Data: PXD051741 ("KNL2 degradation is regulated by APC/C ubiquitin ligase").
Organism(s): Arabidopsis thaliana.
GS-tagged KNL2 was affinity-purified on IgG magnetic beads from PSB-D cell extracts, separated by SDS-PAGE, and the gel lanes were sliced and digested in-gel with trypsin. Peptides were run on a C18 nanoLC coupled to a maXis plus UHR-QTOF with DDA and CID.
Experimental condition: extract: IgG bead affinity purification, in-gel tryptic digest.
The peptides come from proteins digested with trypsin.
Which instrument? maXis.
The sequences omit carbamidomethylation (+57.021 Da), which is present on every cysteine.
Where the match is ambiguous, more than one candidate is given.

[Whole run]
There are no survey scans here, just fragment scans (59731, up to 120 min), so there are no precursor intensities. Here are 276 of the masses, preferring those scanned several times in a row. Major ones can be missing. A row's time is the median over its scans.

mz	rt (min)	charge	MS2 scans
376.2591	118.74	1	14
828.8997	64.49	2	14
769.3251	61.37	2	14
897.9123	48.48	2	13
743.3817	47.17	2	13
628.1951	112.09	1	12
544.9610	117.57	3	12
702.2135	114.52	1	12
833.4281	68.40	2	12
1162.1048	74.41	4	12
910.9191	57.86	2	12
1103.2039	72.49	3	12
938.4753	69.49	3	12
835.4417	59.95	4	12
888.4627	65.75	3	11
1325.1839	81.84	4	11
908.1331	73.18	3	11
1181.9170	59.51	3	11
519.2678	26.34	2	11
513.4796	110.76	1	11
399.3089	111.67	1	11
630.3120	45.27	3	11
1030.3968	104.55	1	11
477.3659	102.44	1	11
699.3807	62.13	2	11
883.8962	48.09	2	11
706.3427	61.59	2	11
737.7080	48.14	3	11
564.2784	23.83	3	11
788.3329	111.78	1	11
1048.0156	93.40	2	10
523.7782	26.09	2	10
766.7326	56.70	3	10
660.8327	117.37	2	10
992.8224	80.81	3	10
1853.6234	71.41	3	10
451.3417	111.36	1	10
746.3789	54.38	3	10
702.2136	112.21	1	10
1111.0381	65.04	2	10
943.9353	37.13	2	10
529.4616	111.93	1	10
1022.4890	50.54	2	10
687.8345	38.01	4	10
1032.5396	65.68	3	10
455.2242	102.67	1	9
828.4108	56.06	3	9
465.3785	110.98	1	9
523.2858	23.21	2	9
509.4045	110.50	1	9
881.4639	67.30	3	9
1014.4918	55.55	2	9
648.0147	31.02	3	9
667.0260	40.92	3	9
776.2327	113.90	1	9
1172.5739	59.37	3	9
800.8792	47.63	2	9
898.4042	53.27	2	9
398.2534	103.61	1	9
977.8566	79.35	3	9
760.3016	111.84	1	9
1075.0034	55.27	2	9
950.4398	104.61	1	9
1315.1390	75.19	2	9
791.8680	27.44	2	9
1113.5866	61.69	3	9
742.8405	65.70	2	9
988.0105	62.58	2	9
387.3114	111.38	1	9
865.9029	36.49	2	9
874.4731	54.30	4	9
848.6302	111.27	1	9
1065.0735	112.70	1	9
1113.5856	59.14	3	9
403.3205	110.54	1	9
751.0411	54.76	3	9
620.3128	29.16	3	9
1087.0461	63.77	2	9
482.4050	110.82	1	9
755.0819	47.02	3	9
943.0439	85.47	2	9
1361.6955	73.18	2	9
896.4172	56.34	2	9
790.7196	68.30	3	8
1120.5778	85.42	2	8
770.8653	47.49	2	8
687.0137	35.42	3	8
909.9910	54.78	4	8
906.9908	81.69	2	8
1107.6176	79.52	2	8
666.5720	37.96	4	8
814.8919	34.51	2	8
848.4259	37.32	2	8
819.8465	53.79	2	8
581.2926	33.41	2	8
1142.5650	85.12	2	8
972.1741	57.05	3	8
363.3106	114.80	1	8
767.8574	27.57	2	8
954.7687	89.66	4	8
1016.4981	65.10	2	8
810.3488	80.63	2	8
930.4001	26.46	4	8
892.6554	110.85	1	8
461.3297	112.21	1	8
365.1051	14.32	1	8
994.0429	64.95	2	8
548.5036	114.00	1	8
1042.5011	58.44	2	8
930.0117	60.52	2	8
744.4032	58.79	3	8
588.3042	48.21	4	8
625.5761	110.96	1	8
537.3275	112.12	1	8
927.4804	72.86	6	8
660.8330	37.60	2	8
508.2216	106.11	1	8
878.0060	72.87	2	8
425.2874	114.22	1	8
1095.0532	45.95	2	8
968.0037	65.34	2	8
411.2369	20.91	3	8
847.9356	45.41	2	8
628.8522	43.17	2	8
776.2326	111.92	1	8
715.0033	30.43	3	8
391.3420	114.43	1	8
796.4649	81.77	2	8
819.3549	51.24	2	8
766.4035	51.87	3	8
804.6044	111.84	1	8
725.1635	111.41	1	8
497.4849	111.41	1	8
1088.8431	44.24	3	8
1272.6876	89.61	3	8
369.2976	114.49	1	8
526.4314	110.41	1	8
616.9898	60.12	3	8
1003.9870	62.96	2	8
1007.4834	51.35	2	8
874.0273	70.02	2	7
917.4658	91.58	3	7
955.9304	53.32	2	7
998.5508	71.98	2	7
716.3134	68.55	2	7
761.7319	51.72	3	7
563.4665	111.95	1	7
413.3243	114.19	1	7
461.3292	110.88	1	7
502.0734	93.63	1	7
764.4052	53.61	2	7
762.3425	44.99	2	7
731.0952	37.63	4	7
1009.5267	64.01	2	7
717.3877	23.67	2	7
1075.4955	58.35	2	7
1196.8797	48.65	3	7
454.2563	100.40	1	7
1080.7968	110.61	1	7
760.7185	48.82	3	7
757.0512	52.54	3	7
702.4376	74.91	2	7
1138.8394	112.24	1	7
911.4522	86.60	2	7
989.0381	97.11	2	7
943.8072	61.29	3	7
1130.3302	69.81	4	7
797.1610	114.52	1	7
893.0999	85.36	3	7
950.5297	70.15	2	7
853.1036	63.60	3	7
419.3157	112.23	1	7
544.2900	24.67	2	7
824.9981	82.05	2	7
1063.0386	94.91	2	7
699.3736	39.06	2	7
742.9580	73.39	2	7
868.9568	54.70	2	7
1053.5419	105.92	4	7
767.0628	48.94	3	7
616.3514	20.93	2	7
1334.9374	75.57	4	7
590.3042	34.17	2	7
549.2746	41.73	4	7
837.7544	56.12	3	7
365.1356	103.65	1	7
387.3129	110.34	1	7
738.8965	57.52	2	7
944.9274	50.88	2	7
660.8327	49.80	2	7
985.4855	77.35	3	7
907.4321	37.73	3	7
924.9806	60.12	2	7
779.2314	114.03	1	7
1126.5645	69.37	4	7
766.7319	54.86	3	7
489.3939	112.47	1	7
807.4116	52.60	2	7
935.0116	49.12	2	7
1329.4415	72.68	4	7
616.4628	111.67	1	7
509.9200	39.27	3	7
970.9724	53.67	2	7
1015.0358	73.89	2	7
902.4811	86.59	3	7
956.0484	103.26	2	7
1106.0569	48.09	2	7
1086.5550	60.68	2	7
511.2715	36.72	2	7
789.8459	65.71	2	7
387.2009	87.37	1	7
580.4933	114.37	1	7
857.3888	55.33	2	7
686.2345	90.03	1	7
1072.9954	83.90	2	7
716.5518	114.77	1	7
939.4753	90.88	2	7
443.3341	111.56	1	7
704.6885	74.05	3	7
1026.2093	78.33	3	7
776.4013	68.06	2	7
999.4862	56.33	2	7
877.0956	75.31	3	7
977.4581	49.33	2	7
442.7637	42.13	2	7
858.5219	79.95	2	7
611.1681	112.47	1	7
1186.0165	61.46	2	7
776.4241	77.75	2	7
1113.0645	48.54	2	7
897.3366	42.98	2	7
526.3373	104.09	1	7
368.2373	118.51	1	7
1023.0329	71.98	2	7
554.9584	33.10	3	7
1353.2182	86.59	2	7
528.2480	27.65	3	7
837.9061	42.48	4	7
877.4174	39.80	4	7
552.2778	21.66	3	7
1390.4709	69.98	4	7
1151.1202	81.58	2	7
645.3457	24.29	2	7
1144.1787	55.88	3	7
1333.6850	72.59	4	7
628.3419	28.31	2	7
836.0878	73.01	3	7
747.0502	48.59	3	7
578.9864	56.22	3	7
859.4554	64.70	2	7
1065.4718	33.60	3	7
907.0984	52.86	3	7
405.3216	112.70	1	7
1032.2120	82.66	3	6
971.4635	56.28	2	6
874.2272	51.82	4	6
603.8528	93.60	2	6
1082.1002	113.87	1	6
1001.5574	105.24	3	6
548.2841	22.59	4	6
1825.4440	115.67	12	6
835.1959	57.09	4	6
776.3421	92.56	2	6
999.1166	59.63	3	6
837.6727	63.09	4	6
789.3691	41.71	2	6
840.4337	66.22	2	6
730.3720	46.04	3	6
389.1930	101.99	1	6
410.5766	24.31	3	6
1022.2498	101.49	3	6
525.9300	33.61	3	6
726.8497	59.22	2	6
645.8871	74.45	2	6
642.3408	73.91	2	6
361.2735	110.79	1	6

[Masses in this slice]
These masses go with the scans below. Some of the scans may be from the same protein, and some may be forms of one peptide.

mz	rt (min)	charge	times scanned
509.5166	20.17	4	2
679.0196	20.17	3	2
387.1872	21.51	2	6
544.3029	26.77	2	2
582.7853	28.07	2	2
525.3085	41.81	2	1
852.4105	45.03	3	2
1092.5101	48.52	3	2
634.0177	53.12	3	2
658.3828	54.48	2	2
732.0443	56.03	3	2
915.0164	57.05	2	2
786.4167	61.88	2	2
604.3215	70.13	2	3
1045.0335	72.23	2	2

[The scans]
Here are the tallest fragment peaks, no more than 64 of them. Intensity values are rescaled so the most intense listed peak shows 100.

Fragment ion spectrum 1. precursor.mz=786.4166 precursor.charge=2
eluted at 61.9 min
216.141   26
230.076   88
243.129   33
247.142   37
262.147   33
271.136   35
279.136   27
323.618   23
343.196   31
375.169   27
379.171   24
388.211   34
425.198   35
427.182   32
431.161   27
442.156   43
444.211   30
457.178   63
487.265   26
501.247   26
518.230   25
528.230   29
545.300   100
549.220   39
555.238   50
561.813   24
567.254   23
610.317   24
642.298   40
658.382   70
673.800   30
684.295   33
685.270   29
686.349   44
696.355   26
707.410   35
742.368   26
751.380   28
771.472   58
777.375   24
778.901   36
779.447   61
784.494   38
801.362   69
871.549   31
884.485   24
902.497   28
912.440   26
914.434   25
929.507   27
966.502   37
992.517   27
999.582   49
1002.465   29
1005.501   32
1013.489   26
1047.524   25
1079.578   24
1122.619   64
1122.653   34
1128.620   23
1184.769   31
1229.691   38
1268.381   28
Plausible peptides: {"DNITEEVLLQEIR": 0.99}
From: mRNA guanylyltransferase (At3g09100, F4IYM6)
What each peak is:
545.300 y4+
230.076 b2+
658.382 y5+
801.362 b7+
771.472 y6+
555.238 b5-H2O+
999.582 y8+
1229.691 y10+
684.295 b6-H2O+
427.182 b4-NH3+
444.211 b4+
685.270 b6-NH3+
914.434 b8+
1128.620 y9+

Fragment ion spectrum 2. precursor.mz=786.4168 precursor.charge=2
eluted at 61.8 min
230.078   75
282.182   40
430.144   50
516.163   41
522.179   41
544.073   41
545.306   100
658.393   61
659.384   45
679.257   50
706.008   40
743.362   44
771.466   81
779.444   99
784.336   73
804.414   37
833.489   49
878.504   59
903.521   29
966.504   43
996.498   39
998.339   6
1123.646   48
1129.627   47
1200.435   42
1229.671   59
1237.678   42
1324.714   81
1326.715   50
The same precursor as scan 1 and at about the same time. Recurring here: scan 1's b2+, y4+, y5+, y6+ and y10+.
Plausible peptides: {"DNITEEVLLQEIR": 0.90}
From: mRNA guanylyltransferase (At3g09100, F4IYM6)
What each peak is:
545.306 y4+
771.466 y6+
230.078 b2+
784.336 b7-NH3+
658.393 y5+
1229.671 y10+

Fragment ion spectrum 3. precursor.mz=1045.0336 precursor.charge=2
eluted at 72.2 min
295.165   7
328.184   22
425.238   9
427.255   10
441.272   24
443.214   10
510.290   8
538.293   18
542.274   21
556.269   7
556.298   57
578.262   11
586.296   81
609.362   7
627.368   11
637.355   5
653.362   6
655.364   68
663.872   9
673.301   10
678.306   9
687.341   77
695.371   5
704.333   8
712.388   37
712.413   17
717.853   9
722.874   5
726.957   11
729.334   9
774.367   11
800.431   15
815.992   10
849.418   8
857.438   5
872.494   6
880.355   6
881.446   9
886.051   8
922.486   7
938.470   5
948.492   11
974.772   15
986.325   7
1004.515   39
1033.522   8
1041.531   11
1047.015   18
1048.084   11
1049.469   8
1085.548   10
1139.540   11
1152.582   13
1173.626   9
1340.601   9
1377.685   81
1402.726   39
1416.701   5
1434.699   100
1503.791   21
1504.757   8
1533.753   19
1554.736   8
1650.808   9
Plausible peptides: {"LDVLDVGPEFGFITPEGGAR": 0.99}
From: Protein trichome birefringence-like 16 (TBL16, F4K5L5)
What each peak is:
1434.699 y14+
586.296 y6+
1377.685 y13+
687.341 y7+
655.364 b6+
556.298 b5+
1004.515 y10+
1402.726 b13+
712.388 b7+
441.272 b4+
328.184 b3+
1503.791 b14+
1533.753 y15+
538.293 b5-H2O+
800.431 y8+
578.262 PEFGF internal
627.368 a6+
443.214 DVLD internal
427.255 VLDV internal
1085.548 b10+
717.853 y14++
881.446 y17++
938.470 b9+
637.355 b6-H2O+
1416.701 y14-H2O+

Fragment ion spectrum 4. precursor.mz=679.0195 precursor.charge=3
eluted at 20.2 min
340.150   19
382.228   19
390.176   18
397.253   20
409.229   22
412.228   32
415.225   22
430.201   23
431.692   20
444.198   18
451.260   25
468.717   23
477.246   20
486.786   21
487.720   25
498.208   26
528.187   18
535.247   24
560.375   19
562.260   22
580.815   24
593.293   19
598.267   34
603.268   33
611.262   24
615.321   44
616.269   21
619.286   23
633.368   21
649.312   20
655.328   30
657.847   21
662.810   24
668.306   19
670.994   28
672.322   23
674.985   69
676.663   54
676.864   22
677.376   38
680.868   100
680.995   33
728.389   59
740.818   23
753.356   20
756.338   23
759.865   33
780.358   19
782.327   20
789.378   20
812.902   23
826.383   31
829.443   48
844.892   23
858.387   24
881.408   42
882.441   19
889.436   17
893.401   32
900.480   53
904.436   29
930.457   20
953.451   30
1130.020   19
Plausible peptides: {"VKHEVAVGEGEATETTHIK": 0.90}
From: Protein trichome birefringence-like 16 (TBL16, F4K5L5)
What each peak is:
728.389 y6+
900.480 y8+
829.443 y7+
415.225 y7++
477.246 b4-NH3+
397.253 y3+
382.228 b7++

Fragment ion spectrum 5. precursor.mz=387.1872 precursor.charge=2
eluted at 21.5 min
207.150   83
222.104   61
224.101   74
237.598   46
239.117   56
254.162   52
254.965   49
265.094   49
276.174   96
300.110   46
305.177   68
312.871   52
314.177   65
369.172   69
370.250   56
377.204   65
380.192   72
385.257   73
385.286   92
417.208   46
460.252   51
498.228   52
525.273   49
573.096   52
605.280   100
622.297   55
Plausible peptides: {"APAEEEK": 0.90}
From: Histone H2B.3 (At2g28720, Q9SI96)
What each peak is:
605.280 y5+
369.172 b4+
498.228 b5+

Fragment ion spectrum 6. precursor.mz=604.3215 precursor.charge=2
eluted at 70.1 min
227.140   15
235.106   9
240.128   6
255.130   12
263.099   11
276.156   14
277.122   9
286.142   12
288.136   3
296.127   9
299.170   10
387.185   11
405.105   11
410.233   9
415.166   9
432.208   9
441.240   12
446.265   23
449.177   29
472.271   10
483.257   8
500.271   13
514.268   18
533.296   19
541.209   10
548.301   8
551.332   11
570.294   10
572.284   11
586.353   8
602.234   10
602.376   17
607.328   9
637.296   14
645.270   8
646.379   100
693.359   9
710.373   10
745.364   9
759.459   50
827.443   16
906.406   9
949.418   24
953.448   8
Plausible peptides: {"DFWLLSAVEK": 0.99}
From: mRNA guanylyltransferase (At3g09100, F4IYM6)
What each peak is:
646.379 y6+
759.459 y7+
449.177 b3+
446.265 y4+
533.296 y5+
276.156 y2+
263.099 b2+
387.185 SAVE internal
235.106 a2+

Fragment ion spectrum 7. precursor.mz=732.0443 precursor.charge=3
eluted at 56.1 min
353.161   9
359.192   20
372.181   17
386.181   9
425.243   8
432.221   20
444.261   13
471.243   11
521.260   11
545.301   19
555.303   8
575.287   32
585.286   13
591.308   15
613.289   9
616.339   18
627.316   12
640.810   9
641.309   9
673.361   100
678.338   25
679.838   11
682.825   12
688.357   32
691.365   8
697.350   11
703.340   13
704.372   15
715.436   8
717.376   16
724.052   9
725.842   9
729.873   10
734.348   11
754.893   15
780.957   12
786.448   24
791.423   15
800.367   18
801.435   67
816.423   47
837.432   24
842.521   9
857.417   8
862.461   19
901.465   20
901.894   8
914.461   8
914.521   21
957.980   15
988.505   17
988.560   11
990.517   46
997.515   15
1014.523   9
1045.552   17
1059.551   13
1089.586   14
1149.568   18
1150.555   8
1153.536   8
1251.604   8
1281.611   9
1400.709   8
Plausible peptides: {"VHHFTLLDGEMIIDTLPDK": 0.90}
From: mRNA guanylyltransferase (At3g09100, F4IYM6)
What each peak is:
801.435 y7+
688.357 y6+
575.287 b10++
837.432 y15++
914.521 y8+
359.192 y3+
1149.568 b10+
1045.552 y9+
717.376 b6-H2O+
957.980 b17-H2O++
521.260 b4+
697.350 b12++
386.181 HFT internal
641.309 b11++ iso1
640.810 b11++

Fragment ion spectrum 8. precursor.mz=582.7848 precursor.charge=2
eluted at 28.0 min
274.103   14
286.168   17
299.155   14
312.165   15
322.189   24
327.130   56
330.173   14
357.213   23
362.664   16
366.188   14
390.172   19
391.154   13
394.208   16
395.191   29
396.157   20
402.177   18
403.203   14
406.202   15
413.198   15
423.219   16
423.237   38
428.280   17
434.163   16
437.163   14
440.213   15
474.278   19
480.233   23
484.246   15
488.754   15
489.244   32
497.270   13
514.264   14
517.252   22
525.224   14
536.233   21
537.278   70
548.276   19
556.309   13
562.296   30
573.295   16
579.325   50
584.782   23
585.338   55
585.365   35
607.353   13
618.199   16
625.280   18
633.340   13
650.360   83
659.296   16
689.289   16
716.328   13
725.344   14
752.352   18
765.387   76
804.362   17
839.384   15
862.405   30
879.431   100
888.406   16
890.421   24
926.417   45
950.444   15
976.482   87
Plausible peptides: {"STPNDINTFR": 0.99}
From: mRNA guanylyltransferase (At3g09100, F4IYM6)
What each peak is:
879.431 y7+
976.482 y8+
650.360 y5+
765.387 y6+
537.278 y4+
327.130 PND internal
423.237 y3+
862.405 y7-NH3+
322.189 y2+
480.233 y8-NH3++
406.202 y3-NH3+
440.213 y7++
488.754 y8++
633.340 y5-NH3+

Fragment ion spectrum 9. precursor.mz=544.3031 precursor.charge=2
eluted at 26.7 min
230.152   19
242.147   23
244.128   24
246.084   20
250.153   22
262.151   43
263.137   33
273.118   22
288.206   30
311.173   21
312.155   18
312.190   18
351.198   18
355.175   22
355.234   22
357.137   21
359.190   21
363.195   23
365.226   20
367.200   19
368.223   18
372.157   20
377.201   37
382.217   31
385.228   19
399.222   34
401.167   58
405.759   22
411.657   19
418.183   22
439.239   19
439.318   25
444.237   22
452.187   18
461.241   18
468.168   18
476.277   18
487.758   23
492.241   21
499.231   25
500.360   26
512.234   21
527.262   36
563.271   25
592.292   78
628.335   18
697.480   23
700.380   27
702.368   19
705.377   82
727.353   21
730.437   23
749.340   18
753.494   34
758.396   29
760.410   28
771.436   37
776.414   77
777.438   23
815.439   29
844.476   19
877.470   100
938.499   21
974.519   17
Plausible peptides: {"LPTALNTETK": 0.99}
From: Protein trichome birefringence-like 16 (TBL16, F4K5L5)
What each peak is:
877.470 y8+
705.377 y6+
592.292 y5+
776.414 y7+
377.201 y3+
758.396 y7-H2O+
487.758 y9++
359.190 y3-H2O+
230.152 y2-H2O+
439.239 y8++
312.190 b3+
974.519 y9+

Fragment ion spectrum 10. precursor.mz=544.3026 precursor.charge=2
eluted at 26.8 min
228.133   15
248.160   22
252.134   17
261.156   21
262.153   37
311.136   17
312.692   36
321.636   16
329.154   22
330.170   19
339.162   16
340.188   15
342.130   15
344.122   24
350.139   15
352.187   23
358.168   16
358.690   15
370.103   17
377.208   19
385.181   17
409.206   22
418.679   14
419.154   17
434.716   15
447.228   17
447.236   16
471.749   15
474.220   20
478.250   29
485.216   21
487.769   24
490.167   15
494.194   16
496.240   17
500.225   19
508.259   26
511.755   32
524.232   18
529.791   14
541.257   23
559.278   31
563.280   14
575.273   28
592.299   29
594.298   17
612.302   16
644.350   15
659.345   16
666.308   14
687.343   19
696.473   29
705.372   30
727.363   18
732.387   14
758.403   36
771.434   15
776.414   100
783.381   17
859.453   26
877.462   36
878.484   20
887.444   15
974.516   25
The same precursor as scan 9 and at about the same time. Shared peaks include that scan's y3+, y5+, y6+, y7+, y8+, y9+ and y9++.
Plausible peptides: {"LPTALNTETK": 0.99}
From: Protein trichome birefringence-like 16 (TBL16, F4K5L5)
What each peak is:
776.414 y7+
877.462 y8+
758.403 y7-H2O+
705.372 y6+
478.250 y4+
592.299 y5+
575.273 y5-NH3+
859.453 y8-H2O+
974.516 y9+
487.769 y9++
248.160 y2+
377.208 y3+

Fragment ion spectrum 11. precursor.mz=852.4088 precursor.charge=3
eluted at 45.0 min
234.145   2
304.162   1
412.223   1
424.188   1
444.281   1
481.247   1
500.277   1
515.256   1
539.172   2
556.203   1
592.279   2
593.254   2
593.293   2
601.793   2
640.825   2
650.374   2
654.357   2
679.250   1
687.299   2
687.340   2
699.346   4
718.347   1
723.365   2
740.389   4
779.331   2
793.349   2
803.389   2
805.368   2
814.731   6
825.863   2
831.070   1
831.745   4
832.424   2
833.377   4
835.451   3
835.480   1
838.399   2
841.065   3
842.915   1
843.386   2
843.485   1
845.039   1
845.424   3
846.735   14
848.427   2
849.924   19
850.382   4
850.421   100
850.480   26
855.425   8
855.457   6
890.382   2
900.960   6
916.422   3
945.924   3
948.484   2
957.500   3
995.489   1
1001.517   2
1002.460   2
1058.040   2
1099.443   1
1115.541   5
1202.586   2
Plausible peptides: not identified

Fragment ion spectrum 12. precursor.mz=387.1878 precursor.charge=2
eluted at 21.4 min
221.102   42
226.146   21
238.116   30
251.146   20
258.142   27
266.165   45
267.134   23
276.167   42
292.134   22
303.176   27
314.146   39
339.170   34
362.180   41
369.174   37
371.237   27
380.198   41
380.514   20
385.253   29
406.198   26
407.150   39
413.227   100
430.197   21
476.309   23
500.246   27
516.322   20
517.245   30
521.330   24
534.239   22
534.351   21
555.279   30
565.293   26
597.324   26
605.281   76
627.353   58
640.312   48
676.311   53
Plausible peptides: {"PAAEEEK": 0.80}
What each peak is:
605.281 y5+
676.311 y6+
369.174 b4+
258.142 y2-H2O+
534.239 y4+

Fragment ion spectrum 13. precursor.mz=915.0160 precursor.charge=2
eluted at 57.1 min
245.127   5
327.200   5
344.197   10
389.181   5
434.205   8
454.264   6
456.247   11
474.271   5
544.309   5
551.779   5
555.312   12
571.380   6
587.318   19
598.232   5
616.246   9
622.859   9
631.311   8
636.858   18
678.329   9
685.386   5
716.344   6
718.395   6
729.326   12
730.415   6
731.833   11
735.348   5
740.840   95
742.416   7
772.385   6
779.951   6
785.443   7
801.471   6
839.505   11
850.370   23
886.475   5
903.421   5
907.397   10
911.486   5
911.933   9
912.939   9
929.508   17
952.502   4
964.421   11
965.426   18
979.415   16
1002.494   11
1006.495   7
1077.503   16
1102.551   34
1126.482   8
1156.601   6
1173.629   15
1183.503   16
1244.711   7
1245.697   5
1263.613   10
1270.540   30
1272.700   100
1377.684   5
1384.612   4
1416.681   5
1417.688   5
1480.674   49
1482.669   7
Plausible peptides: {"NIVEVSSSIVETPITIK": 0.90}
From: tRNA-dihydrouridine(47) synthase [NAD(P)(+)]-like (At4g38890, Q9T0J6)
What each peak is:
929.508 b9+
555.312 b5+
456.247 b4+
571.380 y5+
801.471 y7+
327.200 b3+
911.486 b9-H2O+

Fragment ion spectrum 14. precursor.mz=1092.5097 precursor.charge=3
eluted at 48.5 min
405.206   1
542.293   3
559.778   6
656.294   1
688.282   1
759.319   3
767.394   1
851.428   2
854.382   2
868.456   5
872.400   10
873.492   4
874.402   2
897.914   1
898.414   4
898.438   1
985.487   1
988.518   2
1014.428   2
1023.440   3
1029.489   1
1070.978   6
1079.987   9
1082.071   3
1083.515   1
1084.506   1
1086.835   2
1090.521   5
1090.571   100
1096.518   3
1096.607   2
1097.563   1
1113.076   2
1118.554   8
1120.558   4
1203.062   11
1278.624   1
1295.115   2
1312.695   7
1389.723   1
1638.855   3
Plausible peptides: none found

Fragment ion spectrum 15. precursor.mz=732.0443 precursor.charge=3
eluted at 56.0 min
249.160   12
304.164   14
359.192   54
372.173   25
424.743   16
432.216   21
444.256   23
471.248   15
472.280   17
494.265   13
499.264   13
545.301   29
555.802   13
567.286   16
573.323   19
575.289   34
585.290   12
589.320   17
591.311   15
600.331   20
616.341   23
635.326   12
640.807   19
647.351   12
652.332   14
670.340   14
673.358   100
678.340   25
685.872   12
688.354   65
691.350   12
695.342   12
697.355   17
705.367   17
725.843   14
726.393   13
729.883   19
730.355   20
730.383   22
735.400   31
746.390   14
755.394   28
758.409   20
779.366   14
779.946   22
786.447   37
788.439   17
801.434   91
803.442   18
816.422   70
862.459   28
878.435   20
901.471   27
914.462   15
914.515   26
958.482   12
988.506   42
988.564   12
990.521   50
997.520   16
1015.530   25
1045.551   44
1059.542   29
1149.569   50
The same precursor as scan 7 and at about the same time. Shared peaks include scan 7's b10++, b11++, b12++, y3+, y6+, y7+, y8+ and y9+.
Plausible peptides: {"VHHFTLLDGEMIIDTLPDK": 0.99}
From: mRNA guanylyltransferase (At3g09100, F4IYM6)
What each peak is:
801.434 y7+
688.354 y6+
359.192 y3+
1149.569 b10+
1045.551 y9+
575.289 b10++
735.400 b6+
914.515 y8+
730.383 y13++
573.323 y5+
640.807 b11++
472.280 y4+
697.355 b12++
424.743 b7++
670.340 y6-H2O+
499.264 HFTL internal

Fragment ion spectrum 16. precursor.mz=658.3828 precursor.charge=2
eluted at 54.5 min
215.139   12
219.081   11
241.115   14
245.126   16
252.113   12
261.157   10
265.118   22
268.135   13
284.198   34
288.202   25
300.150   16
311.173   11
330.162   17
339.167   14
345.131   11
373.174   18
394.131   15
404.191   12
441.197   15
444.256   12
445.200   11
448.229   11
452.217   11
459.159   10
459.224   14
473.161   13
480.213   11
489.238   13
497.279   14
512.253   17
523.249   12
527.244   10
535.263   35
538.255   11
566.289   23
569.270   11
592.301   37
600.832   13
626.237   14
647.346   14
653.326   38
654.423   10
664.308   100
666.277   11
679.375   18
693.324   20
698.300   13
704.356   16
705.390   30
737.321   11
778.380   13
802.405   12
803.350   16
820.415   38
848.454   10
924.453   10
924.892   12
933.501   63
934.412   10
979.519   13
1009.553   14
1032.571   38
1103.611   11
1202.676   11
Plausible peptides: {"LGLVIDLTNTTR": 0.98}
From: mRNA guanylyltransferase (At3g09100, F4IYM6)
What each peak is:
933.501 y8+
1032.571 y9+
820.415 y7+
592.301 y5+
284.198 b3+
705.390 y6+
802.405 y7-H2O+
1202.676 y11+

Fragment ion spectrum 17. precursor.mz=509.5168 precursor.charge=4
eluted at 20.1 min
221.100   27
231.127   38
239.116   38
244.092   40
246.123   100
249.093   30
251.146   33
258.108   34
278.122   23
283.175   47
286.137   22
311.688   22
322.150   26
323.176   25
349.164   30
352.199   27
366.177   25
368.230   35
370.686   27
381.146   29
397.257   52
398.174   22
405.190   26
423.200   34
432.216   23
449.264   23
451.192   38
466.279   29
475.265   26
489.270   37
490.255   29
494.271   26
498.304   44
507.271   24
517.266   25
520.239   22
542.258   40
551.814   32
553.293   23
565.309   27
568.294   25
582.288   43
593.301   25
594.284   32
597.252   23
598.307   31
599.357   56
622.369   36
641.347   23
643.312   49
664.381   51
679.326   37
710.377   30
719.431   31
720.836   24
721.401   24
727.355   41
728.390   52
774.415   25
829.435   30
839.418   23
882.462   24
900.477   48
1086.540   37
The same neutral mass as scan 4, at another charge and at about the same time. Recurring here: scan 4's y3+, y6+, y7+ and y8+.
Plausible peptides: {"VKHEVAVGEGEATETTHIK": 0.99}
From: Protein trichome birefringence-like 16 (TBL16, F4K5L5)
What each peak is:
599.357 y5+
397.257 y3+
728.390 y6+
664.381 b6+
900.477 y8+
498.304 y4+
244.092 GEG internal
1086.540 y10+
258.108 GEA internal
710.377 y6-H2O+
829.435 y7+
466.279 a4+
352.199 THI internal
475.265 b9++
494.271 b4+
568.294 b11++
366.177 HEV internal
882.462 y8-H2O+

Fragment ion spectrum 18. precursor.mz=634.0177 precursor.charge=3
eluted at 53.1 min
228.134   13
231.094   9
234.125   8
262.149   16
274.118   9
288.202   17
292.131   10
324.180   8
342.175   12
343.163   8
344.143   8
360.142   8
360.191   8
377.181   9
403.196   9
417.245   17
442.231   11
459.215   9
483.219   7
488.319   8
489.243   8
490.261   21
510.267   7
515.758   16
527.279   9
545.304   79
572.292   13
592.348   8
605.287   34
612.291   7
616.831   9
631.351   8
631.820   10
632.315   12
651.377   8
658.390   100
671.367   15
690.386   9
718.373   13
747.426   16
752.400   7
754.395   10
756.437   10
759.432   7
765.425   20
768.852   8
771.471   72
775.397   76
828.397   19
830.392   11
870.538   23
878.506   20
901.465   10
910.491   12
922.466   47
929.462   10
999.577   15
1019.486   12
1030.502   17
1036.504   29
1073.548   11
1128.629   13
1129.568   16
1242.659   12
Relative to scan 2, this peptide measures about 328.21 Da heavier. Recurring here: that scan's y4+, y5+ and y6+.
Plausible peptides: {"SIKDNITEEVLLQEIR": 0.99}
From: mRNA guanylyltransferase (At3g09100, F4IYM6)
What each peak is:
658.390 y5+
545.304 y4+
771.471 y6+
870.538 y7+
417.245 y3+
1030.502 b9+
288.202 y2+
515.758 b9++
1129.568 b10+
999.577 y8+
671.367 b6+
228.134 NI internal
1128.629 y9+
1242.659 b11+
442.231 b8-H2O++
901.465 b8+
754.395 b7-H2O+
343.163 DNI internal
360.142 TEE internal

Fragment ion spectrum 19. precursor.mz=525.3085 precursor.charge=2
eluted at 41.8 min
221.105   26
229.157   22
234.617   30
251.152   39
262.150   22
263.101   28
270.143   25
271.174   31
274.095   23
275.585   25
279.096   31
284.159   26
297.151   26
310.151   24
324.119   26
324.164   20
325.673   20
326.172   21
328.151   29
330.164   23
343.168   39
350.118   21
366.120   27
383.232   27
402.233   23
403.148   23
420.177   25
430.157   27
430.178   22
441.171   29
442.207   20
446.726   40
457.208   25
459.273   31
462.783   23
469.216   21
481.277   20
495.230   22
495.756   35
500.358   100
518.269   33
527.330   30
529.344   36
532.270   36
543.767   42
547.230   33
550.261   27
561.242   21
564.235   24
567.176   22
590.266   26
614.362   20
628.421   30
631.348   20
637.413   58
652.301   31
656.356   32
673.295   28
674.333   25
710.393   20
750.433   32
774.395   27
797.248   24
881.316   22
Plausible peptides: none found

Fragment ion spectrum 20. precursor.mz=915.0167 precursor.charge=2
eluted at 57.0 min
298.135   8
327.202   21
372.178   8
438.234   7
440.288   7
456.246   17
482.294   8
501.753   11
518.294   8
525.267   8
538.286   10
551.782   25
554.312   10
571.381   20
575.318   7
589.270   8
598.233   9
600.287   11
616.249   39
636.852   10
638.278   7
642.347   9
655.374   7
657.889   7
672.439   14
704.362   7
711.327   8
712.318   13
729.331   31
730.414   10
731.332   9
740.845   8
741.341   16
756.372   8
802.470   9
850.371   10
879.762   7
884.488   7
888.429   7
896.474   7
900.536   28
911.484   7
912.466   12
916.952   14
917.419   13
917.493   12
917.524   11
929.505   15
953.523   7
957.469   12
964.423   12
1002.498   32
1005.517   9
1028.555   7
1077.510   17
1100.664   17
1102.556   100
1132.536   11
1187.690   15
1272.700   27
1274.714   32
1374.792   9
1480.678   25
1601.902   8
Same precursor as scan 13 and at about the same time. Shared peaks include that scan's b3+, b4+, b9+ and y5+.
Plausible peptides: {"NIVEVSSSIVETPITIK": 0.99}
From: tRNA-dihydrouridine(47) synthase [NAD(P)(+)]-like (At4g38890, Q9T0J6)
What each peak is:
1274.714 y12+
900.536 y8+
327.202 b3+
571.381 y5+
1100.664 y10+
456.246 b4+
1187.690 y11+
929.505 b9+
672.439 y6+
912.466 b9-NH3+
538.286 b5-NH3+
642.347 b6+
1601.902 y15+
911.484 b9-H2O+
1028.555 b10+
438.234 b4-H2O+

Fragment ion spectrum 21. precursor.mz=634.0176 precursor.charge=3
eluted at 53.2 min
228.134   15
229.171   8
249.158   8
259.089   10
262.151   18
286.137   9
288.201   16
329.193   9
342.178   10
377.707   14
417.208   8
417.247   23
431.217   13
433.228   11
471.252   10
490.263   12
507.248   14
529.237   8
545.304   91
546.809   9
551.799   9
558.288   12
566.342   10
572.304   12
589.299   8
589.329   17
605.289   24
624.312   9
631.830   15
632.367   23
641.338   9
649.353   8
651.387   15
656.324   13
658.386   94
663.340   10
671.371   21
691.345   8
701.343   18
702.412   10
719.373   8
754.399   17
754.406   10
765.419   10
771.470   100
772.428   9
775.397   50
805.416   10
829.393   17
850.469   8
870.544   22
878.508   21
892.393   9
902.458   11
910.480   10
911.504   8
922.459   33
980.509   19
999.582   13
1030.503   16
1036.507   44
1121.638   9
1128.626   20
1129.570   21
Same precursor as scan 18 and at about the same time. Shared peaks include scan 18's y2+, y3+, y4+, y5+, y6+, y7+, y8+ and y9+.
Plausible peptides: {"SIKDNITEEVLLQEIR": 0.99}
From: mRNA guanylyltransferase (At3g09100, F4IYM6)
What each peak is:
771.470 y6+
658.386 y5+
545.304 y4+
417.247 y3+
870.544 y7+
1129.570 b10+
671.371 b6+
1128.626 y9+
1030.503 b9+
288.201 y2+
228.134 NI internal
377.707 b7-H2O++
507.248 b9-NH3++
999.582 y8+
558.288 b5+
754.406 b7-H2O+
471.252 IKDN internal
772.428 b7+
850.469 y14++

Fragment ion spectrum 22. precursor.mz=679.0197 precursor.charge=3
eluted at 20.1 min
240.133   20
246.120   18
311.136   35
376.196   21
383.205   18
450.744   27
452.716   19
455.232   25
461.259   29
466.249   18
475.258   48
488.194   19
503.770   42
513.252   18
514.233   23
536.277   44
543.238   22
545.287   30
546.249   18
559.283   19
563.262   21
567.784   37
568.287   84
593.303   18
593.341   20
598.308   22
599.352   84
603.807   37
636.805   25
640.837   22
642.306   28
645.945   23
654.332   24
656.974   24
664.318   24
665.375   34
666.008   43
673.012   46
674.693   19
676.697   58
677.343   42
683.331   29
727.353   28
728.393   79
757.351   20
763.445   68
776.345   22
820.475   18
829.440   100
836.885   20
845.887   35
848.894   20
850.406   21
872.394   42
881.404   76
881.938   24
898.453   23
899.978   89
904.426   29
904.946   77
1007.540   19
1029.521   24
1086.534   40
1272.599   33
The same neutral mass as scan 17, in a different charge state and at about the same time. Shared peaks include that scan's b9++, b11++, y5+, y6+, y7+ and y10+.
Plausible peptides: {"VKHEVAVGEGEATETTHIK": 0.99}
From: Protein trichome birefringence-like 16 (TBL16, F4K5L5)
What each peak is:
829.440 y7+
568.287 b11++
599.352 y5+
728.393 y6+
763.445 b7+
475.258 b9++
673.012 parent-H2O+++
677.343 y13-H2O++
503.770 b10++
1086.534 y10+
603.807 b12++
1272.599 y12+
450.744 y8++
636.805 y12++
654.332 b13++
1029.521 y9+
593.341 b5+
559.283 b11-H2O++
466.249 b9-H2O++
820.475 b8+

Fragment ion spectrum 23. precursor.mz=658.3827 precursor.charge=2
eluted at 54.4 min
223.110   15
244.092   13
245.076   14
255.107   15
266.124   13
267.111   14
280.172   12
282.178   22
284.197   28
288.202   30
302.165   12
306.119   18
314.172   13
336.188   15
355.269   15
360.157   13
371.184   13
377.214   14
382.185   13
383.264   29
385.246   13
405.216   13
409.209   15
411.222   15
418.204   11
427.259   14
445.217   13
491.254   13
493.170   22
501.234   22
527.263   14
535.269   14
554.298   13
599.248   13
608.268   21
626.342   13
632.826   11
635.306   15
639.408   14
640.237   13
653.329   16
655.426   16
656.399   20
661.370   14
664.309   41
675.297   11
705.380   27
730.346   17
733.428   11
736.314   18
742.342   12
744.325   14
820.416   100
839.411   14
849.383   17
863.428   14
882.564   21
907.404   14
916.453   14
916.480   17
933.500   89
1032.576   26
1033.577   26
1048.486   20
Same precursor as scan 16 and at about the same time. The peaks in common include scan 16's b3+, y7+, y8+ and y9+.
Plausible peptides: {"LGLVIDLTNTTR": 0.98}
From: mRNA guanylyltransferase (At3g09100, F4IYM6)
What each peak is:
820.416 y7+
933.500 y8+
383.264 b4+
284.197 b3+
1033.577 y9+ iso1
1032.576 y9+
916.480 y8-NH3+
355.269 a4+
377.214 y3+
491.254 y4+

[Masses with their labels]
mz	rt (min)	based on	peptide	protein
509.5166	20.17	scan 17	VKHEVAVGEGEATETTHIK	TBL16
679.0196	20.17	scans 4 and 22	VKHEVAVGEGEATETTHIK	TBL16
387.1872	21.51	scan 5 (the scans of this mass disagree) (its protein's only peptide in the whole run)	APAEEEK	At2g28720 (rests on one peptide)
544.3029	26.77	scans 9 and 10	LPTALNTETK	TBL16
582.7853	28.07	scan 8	STPNDINTFR	mRNA guanylyltransferase (F4IYM6)
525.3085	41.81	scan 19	unknown	-
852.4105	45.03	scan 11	unknown	-
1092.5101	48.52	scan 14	unknown	-
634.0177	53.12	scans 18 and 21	SIKDNITEEVLLQEIR	mRNA guanylyltransferase (F4IYM6)
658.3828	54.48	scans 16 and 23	LGLVIDLTNTTR	mRNA guanylyltransferase (F4IYM6)
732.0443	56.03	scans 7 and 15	VHHFTLLDGEMIIDTLPDK	mRNA guanylyltransferase (F4IYM6)
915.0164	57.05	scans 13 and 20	NIVEVSSSIVETPITIK	At4g38890
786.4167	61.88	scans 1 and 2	DNITEEVLLQEIR	mRNA guanylyltransferase (F4IYM6)
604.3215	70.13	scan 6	DFWLLSAVEK	mRNA guanylyltransferase (F4IYM6)
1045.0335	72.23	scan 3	LDVLDVGPEFGFITPEGGAR	TBL16

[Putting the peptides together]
- Scans 1, 2, 6, 7, 8, 15, 16, 18, 21 and 23: 6 peptides of mRNA guanylyltransferase (At3g09100, F4IYM6). These scans cover residues 137-148, 420-438, 501-510, 621-630 and 635-650 of its 672 residues.
- Scans 3, 4, 9, 10, 17 and 22: 3 peptides of Protein trichome birefringence-like 16 (TBL16, F4K5L5). These scans cover residues 75-84, 163-181 and 308-327 of its 551 residues.